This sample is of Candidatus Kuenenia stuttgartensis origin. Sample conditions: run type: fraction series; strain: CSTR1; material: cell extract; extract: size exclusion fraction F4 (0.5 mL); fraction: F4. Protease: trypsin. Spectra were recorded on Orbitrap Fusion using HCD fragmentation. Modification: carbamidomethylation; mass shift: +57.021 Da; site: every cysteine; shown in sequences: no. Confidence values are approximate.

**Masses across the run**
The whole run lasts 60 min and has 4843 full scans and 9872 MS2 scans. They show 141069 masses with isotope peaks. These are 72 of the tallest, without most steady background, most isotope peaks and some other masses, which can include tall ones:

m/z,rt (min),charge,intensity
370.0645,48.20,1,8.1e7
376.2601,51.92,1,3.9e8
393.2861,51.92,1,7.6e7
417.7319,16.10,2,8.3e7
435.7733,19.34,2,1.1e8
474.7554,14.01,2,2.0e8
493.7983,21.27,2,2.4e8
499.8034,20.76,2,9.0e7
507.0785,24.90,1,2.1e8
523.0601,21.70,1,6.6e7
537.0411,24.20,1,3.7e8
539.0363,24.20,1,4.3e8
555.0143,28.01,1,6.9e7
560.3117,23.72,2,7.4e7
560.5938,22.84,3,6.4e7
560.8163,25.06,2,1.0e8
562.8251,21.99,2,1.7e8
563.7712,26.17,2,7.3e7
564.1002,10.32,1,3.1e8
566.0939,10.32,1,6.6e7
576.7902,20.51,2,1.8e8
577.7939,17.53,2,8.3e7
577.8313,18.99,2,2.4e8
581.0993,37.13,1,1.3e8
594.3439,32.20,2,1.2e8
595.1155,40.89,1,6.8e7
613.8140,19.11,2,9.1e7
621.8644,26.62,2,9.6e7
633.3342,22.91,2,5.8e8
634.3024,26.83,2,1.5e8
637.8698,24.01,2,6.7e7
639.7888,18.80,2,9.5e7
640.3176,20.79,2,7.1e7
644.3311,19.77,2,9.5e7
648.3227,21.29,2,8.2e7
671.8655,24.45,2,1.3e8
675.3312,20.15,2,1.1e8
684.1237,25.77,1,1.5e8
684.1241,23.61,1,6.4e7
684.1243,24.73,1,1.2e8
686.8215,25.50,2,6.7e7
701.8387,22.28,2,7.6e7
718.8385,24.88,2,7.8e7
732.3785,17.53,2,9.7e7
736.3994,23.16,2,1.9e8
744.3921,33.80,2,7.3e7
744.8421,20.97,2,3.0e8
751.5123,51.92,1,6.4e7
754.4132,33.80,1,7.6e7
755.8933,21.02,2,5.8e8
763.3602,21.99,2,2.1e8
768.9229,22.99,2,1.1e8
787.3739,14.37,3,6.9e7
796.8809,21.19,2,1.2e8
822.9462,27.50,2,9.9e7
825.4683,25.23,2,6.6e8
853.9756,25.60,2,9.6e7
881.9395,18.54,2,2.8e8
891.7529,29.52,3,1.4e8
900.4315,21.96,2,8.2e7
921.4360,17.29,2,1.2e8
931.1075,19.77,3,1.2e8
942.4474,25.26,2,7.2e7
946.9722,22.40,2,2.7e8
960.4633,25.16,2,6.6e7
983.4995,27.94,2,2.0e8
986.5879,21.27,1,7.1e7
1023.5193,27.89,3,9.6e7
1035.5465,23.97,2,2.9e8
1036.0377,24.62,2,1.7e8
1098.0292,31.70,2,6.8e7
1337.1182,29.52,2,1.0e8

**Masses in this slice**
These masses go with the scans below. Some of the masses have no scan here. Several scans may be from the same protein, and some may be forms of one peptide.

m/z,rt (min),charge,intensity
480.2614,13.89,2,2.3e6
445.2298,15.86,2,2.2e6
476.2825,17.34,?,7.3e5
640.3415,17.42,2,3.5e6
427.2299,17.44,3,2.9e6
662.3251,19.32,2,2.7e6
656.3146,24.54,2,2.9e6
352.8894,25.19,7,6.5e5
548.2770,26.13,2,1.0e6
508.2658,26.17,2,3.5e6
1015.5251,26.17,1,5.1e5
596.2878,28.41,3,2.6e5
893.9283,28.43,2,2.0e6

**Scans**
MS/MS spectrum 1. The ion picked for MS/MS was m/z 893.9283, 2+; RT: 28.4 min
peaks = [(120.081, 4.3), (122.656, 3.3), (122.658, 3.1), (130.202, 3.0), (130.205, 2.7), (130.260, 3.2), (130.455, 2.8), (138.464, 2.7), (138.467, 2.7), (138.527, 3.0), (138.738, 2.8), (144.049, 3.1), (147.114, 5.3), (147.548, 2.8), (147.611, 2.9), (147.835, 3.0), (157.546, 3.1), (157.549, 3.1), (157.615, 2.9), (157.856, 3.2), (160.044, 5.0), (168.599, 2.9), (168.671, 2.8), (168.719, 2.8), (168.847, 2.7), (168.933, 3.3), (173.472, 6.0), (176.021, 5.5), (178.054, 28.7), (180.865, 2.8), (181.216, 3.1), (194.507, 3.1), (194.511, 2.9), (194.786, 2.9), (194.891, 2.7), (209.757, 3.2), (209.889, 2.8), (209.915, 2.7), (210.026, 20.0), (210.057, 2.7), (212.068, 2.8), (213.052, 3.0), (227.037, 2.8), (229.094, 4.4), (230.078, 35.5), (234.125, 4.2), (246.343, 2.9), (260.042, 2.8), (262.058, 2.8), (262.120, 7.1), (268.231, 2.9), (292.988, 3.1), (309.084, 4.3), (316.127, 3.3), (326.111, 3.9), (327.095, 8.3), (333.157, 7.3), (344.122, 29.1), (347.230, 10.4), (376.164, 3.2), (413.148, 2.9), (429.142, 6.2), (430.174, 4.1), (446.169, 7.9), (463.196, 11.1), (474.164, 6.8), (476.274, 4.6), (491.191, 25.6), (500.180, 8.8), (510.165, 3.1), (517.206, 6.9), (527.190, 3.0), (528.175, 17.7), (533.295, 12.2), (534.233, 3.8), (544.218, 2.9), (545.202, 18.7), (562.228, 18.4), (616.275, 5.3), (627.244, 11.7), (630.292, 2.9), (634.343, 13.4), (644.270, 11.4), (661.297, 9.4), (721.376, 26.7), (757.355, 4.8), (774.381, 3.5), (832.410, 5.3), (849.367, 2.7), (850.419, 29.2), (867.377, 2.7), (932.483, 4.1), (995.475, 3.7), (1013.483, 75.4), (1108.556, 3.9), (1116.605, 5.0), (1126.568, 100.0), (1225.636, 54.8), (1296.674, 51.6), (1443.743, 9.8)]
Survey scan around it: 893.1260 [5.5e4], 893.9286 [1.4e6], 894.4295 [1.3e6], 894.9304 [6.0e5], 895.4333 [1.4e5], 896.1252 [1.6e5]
Candidates, best first:
- DNNFAVLYESTGESIK: 0.99
From: Putative ResB-like c-type cytochrome synthesis protein (resB, A0A6G7GKN6, Kuenenia stuttgartiensis)
Assignments: 120.081 -> immonium F, 147.114 -> y1, 212.068 -> b2-H2O, 213.052 -> b2-NH3, 229.094 -> int NN, 230.078 -> b2, 234.125 -> int NF-CO, 262.120 -> int NF, 316.127 -> a3, 326.111 -> b3-H2O, 327.095 -> b3-NH3, 333.157 -> int NFA, 344.122 -> b3, 347.230 -> y3, 376.164 -> int NNF, 463.196 -> a4, 474.164 -> b4-NH3, 476.274 -> y4, 491.191 -> b4, 533.295 -> y5, 534.233 -> a5, 544.218 -> b5-H2O, 545.202 -> b5-NH3, 562.228 -> b5, 634.343 -> y6, 644.270 -> b6-NH3, 661.297 -> b6, 721.376 -> y7, 757.355 -> b7-NH3, 774.381 -> b7, 832.410 -> y8-H2O, 850.419 -> y8, 995.475 -> y9-H2O, 1013.483 -> y9, 1108.556 -> y10-H2O, 1126.568 -> y10, 1225.636 -> y11, 1296.674 -> y12, 1443.743 -> y13

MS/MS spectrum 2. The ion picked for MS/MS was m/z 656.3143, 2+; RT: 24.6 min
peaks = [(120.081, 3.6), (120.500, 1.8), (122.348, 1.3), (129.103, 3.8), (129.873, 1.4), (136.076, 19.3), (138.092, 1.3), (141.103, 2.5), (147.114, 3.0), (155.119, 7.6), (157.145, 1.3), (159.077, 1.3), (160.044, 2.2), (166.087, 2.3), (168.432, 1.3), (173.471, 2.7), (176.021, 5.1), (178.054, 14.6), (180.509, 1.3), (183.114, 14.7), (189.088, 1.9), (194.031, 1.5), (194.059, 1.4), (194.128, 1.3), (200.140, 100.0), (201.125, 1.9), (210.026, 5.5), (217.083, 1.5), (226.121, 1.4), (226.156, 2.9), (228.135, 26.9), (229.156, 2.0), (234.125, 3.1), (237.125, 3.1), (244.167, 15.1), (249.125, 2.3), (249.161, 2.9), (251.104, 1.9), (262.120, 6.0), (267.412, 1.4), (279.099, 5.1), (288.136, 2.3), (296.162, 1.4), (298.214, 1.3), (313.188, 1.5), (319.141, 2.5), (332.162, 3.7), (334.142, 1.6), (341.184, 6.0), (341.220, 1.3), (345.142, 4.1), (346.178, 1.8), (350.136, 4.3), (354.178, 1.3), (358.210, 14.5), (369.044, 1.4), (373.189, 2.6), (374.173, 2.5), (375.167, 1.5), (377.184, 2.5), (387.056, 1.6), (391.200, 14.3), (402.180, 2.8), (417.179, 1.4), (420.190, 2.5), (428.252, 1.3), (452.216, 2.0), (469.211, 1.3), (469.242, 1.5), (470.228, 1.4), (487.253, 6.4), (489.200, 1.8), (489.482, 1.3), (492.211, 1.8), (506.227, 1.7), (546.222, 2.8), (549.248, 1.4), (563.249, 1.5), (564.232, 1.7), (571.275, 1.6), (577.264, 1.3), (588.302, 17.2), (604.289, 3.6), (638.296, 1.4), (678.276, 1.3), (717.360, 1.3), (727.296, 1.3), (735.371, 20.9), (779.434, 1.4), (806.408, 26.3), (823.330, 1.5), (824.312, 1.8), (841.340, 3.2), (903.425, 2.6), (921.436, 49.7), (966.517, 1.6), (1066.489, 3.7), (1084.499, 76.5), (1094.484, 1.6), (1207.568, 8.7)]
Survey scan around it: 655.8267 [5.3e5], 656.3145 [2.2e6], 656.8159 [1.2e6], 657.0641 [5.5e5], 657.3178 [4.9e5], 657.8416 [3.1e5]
Candidates, best first:
- NLYDAFTENPK: 0.99
From: Iron-sulfur protein (cooF, Q1PWC2, Kuenenia stuttgartiensis)
Assignments: 120.081 -> immonium F, 129.103 -> y1-H2O, 136.076 -> immonium Y, 147.114 -> y1, 200.140 -> a2, 226.156 -> y2-H2O, 228.135 -> b2, 244.167 -> y2, 249.125 -> int FT, 251.104 -> int YD-CO, 279.099 -> int YD, 334.142 -> int DAF, 341.184 -> y3-NH3, 345.142 -> int TEN, 350.136 -> int YDA, 358.210 -> y3, 373.189 -> b3-H2O, 374.173 -> b3-NH3, 391.200 -> b3, 452.216 -> y8-H2O^2+, 469.242 -> y4-H2O, 470.228 -> y4-NH3, 487.253 -> y4, 489.200 -> b4-NH3, 492.211 -> int FTEN, 506.227 -> b4, 571.275 -> y5-NH3, 577.264 -> b5, 588.302 -> y5, 717.360 -> y6-H2O, 735.371 -> y6, 806.408 -> y7, 903.425 -> y8-H2O, 921.436 -> y8, 1066.489 -> y9-H2O, 1084.499 -> y9

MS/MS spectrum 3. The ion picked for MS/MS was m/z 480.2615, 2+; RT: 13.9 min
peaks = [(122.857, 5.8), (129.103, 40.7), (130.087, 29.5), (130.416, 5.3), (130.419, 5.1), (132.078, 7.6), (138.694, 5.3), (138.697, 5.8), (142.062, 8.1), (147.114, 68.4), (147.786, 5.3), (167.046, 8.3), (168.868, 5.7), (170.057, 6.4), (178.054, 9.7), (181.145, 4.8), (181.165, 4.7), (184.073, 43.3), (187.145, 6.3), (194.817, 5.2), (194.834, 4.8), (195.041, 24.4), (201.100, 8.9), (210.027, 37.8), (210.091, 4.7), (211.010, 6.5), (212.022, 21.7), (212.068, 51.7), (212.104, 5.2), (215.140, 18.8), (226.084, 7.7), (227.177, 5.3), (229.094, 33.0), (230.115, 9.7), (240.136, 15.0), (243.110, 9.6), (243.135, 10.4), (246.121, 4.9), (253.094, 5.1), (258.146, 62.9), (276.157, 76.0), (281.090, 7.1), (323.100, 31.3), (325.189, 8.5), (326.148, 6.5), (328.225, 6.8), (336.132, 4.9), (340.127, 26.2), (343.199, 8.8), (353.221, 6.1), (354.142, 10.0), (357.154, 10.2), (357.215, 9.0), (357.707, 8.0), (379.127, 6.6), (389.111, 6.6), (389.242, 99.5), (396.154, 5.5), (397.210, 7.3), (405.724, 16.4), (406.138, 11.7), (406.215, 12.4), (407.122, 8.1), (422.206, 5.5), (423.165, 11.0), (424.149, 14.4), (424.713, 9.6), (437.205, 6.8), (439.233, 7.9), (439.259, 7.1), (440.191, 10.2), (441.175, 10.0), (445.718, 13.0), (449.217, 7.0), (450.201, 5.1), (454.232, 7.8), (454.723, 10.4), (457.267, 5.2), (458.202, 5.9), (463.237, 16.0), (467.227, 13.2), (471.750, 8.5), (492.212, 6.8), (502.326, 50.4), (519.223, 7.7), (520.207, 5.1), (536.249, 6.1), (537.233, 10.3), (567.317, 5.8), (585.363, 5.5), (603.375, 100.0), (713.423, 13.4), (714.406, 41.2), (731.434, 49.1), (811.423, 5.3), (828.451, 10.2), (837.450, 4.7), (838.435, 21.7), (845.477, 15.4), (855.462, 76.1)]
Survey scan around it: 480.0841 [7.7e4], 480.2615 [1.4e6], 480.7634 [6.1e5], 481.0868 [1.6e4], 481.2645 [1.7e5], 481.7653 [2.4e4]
Candidates, best first:
- NNQTIIEK: 0.99
From: Putative ResB-like c-type cytochrome synthesis protein (resB, A0A6G7GKN6, Kuenenia stuttgartiensis)
Assignments: 129.103 -> y1-H2O, 130.087 -> y1-NH3, 147.114 -> y1, 187.145 -> int TI-CO, 201.100 -> a2, 212.068 -> b2-NH3, 212.104 -> int QT-H2O, 215.140 -> int TI, 227.177 -> int II, 229.094 -> b2, 230.115 -> int QT, 243.110 -> int NQ, 243.135 -> int IE, 258.146 -> y2-H2O, 276.157 -> y2, 325.189 -> int QTI-H2O, 328.225 -> int TII, 340.127 -> b3-NH3, 343.199 -> int QTI, 357.154 -> b3, 357.215 -> y6-H2O^2+, 357.707 -> y6-NH3^2+, 389.242 -> y3, 440.191 -> b4-H2O, 441.175 -> b4-NH3, 457.267 -> int TIIE, 458.202 -> b4, 471.750 -> prec-NH3^2+, 502.326 -> y4, 585.363 -> y5-H2O, 603.375 -> y5, 713.423 -> y6-H2O, 714.406 -> y6-NH3, 731.434 -> y6, 828.451 -> y7-NH3, 845.477 -> y7

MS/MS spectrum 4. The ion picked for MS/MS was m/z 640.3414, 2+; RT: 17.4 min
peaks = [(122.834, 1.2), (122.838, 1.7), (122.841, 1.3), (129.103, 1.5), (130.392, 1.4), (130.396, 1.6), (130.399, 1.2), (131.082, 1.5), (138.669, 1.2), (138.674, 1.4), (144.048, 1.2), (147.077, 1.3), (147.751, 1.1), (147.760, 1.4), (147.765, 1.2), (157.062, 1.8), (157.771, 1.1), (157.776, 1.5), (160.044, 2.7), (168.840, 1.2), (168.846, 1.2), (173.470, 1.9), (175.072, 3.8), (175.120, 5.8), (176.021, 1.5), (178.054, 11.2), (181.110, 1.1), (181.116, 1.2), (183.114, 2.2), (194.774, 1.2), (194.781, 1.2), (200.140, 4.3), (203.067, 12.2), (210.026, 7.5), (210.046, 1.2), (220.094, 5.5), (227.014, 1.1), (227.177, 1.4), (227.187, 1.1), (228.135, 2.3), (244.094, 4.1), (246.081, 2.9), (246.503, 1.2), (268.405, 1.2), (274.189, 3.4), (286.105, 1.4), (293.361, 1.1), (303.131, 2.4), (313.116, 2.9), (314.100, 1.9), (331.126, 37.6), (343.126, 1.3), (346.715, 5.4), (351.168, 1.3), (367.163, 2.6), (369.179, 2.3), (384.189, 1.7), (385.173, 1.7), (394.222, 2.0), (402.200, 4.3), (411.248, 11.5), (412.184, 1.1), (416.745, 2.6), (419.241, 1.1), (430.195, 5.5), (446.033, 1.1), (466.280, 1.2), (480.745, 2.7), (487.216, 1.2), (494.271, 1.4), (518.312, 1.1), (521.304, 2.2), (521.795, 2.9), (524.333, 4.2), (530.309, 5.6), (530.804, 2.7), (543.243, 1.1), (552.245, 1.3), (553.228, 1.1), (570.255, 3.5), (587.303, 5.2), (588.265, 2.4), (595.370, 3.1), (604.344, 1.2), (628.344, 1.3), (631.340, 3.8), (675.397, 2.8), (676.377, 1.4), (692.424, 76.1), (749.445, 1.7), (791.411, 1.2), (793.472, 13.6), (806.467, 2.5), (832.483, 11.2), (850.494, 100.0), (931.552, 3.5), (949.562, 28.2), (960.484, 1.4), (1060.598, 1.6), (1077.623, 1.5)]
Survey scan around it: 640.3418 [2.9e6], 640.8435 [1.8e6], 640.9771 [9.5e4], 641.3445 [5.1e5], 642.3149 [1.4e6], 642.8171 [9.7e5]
Candidates, best first:
- SDQVGTPAIHVR: 0.99
From: Putative ResB-like c-type cytochrome synthesis protein (resB, A0A6G7GKN6, Kuenenia stuttgartiensis)
Assignments: 175.072 -> a2, 175.120 -> y1, 200.140 -> int QV-CO, 203.067 -> b2, 228.135 -> int QV, 244.094 -> int DQ, 274.189 -> y2, 303.131 -> a3, 313.116 -> b3-H2O, 314.100 -> b3-NH3, 331.126 -> b3, 346.715 -> y6^2+, 394.222 -> y3-NH3, 402.200 -> a4, 411.248 -> y3, 412.184 -> b4-H2O, 416.745 -> y8-H2O^2+, 419.241 -> int PAIH, 430.195 -> b4, 466.280 -> y9-H2O^2+, 487.216 -> b5, 518.312 -> int PAIHV, 524.333 -> y4, 530.309 -> y10-H2O^2+, 530.804 -> y10-NH3^2+, 570.255 -> b6-H2O, 588.265 -> b6, 595.370 -> y5, 631.340 -> prec-H2O^2+, 675.397 -> y6-NH3, 692.424 -> y6, 793.472 -> y7, 832.483 -> y8-H2O, 850.494 -> y8, 931.552 -> y9-H2O, 949.562 -> y9, 1060.598 -> y10-NH3, 1077.623 -> y10

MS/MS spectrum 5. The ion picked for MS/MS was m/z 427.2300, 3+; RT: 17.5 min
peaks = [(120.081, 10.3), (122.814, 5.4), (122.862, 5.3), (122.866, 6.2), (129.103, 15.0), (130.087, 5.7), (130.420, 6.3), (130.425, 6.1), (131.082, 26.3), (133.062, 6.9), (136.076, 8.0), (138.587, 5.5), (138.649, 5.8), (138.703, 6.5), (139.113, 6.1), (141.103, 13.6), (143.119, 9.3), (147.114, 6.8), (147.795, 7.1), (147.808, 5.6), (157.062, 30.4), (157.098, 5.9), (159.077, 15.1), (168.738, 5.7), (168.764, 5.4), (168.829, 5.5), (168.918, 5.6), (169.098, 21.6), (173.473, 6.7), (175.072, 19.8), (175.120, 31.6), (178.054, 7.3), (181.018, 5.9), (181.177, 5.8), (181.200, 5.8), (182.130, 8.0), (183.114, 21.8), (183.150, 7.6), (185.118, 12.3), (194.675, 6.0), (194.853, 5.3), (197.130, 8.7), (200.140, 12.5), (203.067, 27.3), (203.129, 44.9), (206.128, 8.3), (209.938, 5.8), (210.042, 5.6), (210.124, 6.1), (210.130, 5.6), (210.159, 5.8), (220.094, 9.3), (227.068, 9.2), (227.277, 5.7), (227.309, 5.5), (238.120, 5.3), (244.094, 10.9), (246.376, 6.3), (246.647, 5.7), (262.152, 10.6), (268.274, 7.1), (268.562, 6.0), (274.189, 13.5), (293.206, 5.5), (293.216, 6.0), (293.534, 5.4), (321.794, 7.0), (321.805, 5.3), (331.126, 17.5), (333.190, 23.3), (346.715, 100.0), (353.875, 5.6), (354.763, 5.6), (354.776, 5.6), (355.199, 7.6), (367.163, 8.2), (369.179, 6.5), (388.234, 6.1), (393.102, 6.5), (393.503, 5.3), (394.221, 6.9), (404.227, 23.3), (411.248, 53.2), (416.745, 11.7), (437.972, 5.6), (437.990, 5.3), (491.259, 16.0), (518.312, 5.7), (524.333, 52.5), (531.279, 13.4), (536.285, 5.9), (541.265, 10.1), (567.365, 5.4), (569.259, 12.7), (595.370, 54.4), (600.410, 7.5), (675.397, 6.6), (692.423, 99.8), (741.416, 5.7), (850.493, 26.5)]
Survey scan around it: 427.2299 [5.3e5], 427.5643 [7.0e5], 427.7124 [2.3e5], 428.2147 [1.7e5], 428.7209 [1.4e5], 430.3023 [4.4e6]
Same neutral mass as scan 4, at another charge and at about the same time. Shared peaks include that scan's y1, y2, y3, y4, y5, y6, y6^2+ and y8.
Candidates, best first:
- SDQVGTPAIHVR: 0.99
From: Putative ResB-like c-type cytochrome synthesis protein (resB, A0A6G7GKN6, Kuenenia stuttgartiensis)
Assignments: 129.103 -> int VG-CO, 131.082 -> int GT-CO, 141.103 -> int PA-CO, 157.098 -> int VG, 159.077 -> int GT, 169.098 -> int PA, 175.072 -> a2, 175.120 -> y1, 203.067 -> b2, 206.128 -> y3^2+, 244.094 -> int DQ, 274.189 -> y2, 331.126 -> b3, 346.715 -> y6^2+, 355.199 -> int VGTP, 388.234 -> y7-H2O^2+, 394.221 -> y3-NH3, 411.248 -> y3, 416.745 -> y8-H2O^2+, 518.312 -> int PAIHV, 524.333 -> y4, 595.370 -> y5, 675.397 -> y6-NH3, 692.423 -> y6, 850.493 -> y8

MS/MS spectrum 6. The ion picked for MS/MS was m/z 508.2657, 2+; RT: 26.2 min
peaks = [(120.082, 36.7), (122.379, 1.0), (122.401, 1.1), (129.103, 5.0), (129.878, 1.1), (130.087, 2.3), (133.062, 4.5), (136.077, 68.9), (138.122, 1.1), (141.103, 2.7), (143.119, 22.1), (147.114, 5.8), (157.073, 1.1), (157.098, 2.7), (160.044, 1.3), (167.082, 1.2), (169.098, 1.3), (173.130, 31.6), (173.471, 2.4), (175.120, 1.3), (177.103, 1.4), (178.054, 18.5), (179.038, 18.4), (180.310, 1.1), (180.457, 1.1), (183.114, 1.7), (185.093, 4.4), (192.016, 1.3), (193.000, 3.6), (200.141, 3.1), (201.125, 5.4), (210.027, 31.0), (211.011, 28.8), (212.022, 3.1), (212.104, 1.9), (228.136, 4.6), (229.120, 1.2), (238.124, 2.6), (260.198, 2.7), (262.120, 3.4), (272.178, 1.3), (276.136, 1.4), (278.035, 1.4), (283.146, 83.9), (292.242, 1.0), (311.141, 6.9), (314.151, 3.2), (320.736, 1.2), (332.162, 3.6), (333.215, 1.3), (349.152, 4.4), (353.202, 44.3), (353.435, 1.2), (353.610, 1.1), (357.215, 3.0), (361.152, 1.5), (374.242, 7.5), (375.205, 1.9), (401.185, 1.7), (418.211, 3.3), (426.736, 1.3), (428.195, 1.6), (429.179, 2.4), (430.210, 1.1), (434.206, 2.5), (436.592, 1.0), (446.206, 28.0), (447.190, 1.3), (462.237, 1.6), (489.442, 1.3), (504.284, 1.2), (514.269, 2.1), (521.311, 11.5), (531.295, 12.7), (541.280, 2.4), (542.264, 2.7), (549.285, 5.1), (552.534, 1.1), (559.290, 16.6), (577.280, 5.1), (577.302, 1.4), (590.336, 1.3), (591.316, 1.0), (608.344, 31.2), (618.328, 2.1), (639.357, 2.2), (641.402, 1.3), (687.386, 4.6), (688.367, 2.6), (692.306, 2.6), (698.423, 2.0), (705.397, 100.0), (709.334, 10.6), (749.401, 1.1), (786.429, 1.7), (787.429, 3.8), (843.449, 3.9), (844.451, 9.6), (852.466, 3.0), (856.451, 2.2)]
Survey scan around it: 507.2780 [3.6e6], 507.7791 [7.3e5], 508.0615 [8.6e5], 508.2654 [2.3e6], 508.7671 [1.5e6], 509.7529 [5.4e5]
Candidates, best first:
- YFPSFNIK: 0.99
From: Putative ResB-like c-type cytochrome synthesis protein (resB, A0A6G7GKN6, Kuenenia stuttgartiensis)
Assignments: 120.082 -> immonium F, 129.103 -> y1-H2O, 130.087 -> y1-NH3, 136.077 -> immonium Y, 147.114 -> y1, 157.098 -> int PS-CO, 167.082 -> int PS-H2O, 185.093 -> int PS, 200.141 -> int NI-CO, 228.136 -> int NI, 260.198 -> y2, 262.120 -> int FN, 283.146 -> a2, 311.141 -> b2, 314.151 -> int FPS-H2O, 332.162 -> int FPS, 349.152 -> int SFN, 353.202 -> y6^2+, 357.215 -> y3-NH3, 374.242 -> y3, 375.205 -> int FNI, 426.736 -> y7^2+, 446.206 -> int PSFN, 462.237 -> int SFNI, 504.284 -> y4-NH3, 521.311 -> y4, 559.290 -> int PSFNI, 590.336 -> y5-H2O, 591.316 -> y5-NH3, 608.344 -> y5, 687.386 -> y6-H2O, 688.367 -> y6-NH3, 705.397 -> y6, 852.466 -> y7

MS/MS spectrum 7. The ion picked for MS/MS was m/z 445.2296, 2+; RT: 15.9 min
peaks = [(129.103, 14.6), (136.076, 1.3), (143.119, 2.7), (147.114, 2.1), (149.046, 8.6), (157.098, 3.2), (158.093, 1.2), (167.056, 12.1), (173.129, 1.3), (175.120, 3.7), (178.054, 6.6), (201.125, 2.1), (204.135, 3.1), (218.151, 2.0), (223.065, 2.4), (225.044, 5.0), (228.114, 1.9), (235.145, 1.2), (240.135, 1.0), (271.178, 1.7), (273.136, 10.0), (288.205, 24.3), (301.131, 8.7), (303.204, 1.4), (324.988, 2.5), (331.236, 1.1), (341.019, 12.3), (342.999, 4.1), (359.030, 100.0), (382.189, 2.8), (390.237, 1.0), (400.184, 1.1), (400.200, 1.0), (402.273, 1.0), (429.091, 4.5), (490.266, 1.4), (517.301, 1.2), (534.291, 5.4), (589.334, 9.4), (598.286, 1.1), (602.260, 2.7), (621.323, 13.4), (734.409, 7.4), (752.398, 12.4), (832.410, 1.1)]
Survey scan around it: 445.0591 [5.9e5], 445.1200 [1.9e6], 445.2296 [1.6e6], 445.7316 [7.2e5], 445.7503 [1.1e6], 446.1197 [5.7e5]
Candidates, best first:
- HYVSDLR: 0.99
From: Putative ResB-like c-type cytochrome synthesis protein (resB, A0A6G7GKN6, Kuenenia stuttgartiensis)
Assignments: 136.076 -> immonium Y, 158.093 -> y1-NH3, 175.120 -> y1, 271.178 -> y2-NH3, 273.136 -> a2, 288.205 -> y2, 301.131 -> b2, 382.189 -> b3-H2O, 400.200 -> b3, 490.266 -> y4, 589.334 -> y5, 602.260 -> b5, 752.398 -> y6

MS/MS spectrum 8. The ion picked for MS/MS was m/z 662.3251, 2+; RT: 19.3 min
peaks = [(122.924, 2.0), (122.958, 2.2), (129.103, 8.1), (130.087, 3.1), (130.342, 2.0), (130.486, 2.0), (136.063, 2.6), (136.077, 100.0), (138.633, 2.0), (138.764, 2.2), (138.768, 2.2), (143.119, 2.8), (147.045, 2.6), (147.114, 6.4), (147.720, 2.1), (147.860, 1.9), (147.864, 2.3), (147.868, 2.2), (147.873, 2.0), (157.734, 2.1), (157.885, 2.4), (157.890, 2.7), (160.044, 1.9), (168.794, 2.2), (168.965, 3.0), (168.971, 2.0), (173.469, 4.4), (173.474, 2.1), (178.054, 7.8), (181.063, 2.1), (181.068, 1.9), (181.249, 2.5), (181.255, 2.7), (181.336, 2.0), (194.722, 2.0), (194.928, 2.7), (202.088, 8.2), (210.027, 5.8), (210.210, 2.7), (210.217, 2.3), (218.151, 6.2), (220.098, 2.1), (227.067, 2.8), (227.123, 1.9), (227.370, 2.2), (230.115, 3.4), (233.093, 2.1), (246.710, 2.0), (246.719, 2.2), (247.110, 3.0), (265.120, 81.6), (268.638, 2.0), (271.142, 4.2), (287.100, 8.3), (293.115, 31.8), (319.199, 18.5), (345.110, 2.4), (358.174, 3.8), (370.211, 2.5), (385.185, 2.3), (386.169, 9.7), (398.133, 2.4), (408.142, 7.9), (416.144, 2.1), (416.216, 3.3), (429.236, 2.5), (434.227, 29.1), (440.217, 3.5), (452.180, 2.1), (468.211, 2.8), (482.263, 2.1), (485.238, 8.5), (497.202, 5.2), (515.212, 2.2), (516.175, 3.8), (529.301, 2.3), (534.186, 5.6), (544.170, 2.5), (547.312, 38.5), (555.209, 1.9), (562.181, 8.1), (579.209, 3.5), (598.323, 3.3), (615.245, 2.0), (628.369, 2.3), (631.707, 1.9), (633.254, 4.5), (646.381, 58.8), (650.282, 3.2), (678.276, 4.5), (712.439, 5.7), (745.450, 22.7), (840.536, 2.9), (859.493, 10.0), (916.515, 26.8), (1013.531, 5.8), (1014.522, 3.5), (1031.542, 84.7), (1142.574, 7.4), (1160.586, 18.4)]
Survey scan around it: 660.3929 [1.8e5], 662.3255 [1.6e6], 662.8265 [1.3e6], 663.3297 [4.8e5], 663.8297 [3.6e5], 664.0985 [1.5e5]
Candidates, best first:
- YEDGNVVIDTAK: 0.99
From: Iron-sulfur protein (cooF, Q1PWC2, Kuenenia stuttgartiensis)
Assignments: 129.103 -> y1-H2O, 130.087 -> y1-NH3, 136.077 -> immonium Y, 147.114 -> y1, 218.151 -> y2, 265.120 -> a2, 271.142 -> int GNV, 287.100 -> int DGN, 293.115 -> b2, 319.199 -> y3, 370.211 -> int GNVV, 386.169 -> int DGNV, 408.142 -> b3, 416.144 -> int EDGN, 416.216 -> y4-H2O, 429.236 -> int VIDT, 434.227 -> y4, 529.301 -> y5-H2O, 547.312 -> y5, 562.181 -> b5-NH3, 579.209 -> b5, 628.369 -> y6-H2O, 646.381 -> y6, 650.282 -> a6, 678.276 -> b6, 745.450 -> y7, 859.493 -> y8, 916.515 -> y9, 1013.531 -> y10-H2O, 1014.522 -> y10-NH3, 1031.542 -> y10, 1142.574 -> y11-H2O, 1160.586 -> y11

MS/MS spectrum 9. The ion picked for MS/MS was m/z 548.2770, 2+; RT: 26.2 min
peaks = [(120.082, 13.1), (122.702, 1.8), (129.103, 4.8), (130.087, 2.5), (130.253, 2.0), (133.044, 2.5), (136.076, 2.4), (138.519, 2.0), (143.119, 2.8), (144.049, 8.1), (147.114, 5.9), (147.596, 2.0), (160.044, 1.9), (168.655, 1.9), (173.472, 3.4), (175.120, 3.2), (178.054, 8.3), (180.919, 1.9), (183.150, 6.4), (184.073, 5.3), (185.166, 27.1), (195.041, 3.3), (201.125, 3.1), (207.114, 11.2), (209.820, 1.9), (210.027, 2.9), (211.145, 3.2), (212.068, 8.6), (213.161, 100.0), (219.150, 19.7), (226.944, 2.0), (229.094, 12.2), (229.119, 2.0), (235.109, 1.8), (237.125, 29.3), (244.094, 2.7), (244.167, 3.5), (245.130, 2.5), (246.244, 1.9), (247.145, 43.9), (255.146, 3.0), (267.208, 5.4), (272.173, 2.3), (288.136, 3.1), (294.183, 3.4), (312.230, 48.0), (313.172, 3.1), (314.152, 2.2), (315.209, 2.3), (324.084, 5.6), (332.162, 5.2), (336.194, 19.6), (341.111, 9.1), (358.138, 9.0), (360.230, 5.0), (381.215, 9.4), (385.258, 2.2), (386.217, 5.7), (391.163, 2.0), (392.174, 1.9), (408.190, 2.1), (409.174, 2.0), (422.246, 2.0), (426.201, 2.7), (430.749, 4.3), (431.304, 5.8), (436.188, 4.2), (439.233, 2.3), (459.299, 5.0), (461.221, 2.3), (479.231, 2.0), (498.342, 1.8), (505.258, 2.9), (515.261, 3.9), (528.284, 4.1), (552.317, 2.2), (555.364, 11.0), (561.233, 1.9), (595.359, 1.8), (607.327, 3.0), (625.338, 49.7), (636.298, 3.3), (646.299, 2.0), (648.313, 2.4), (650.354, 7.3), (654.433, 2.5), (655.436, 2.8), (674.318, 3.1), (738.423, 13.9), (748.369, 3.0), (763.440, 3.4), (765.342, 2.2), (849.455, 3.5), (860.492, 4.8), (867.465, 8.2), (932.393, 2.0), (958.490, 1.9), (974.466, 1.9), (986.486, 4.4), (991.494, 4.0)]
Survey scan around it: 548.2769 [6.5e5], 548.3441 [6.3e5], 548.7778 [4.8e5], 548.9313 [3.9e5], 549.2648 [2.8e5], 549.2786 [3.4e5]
Candidates, best first:
- NNELPFSFK: 0.99
From: Putative glycosyl transferase protein cotS (cotS, Q1Q6V5, Kuenenia stuttgartiensis)
Assignments: 120.082 -> immonium F, 129.103 -> y1-H2O, 130.087 -> y1-NH3, 147.114 -> y1, 212.068 -> b2-NH3, 229.094 -> b2, 294.183 -> y2, 313.172 -> y5^2+, 314.152 -> int PFS-H2O, 332.162 -> int PFS, 341.111 -> b3-NH3, 358.138 -> b3, 381.215 -> y3, 479.231 -> int PFSF, 528.284 -> y4, 607.327 -> y5-H2O, 625.338 -> y5, 738.423 -> y6, 849.455 -> y7-H2O, 867.465 -> y7
Further peaks fit a co-eluting peptide: DIRPITCEVGILPR, charge 3, m/z 546.97; its peaks: 175.120 -> y1, 229.119 -> b2, 272.173 -> y2, 385.258 -> y3, 498.342 -> y4, 555.364 -> y5, 595.359 -> b5, 654.433 -> y6

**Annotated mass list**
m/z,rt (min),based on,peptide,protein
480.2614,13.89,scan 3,NNQTIIEK,resB
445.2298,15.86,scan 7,HYVSDLR,resB
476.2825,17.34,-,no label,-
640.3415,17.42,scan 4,SDQVGTPAIHVR,resB
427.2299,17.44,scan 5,SDQVGTPAIHVR,resB
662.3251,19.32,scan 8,YEDGNVVIDTAK,cooF
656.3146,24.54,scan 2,NLYDAFTENPK,cooF
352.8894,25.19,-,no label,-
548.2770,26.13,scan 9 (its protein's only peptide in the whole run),NNELPFSFK,cotS (rests on one peptide)
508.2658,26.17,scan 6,YFPSFNIK,resB
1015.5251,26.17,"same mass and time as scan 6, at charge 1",YFPSFNIK,resB
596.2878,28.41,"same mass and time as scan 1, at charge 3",DNNFAVLYESTGESIK,resB
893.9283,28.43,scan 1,DNNFAVLYESTGESIK,resB

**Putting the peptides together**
- Scans 1, 3, 4, 5, 6 and 7: 5 peptides of Putative ResB-like c-type cytochrome synthesis protein (resB, A0A6G7GKN6, Kuenenia stuttgartiensis). These scans cover residues 469-476, 483-494, 518-540 and 544-551 of its 629 residues.
- Scans 2 and 8: 2 peptides of Iron-sulfur protein (cooF, Q1PWC2, Kuenenia stuttgartiensis). These scans cover residues 30-40 and 79-90 of its 141 residues.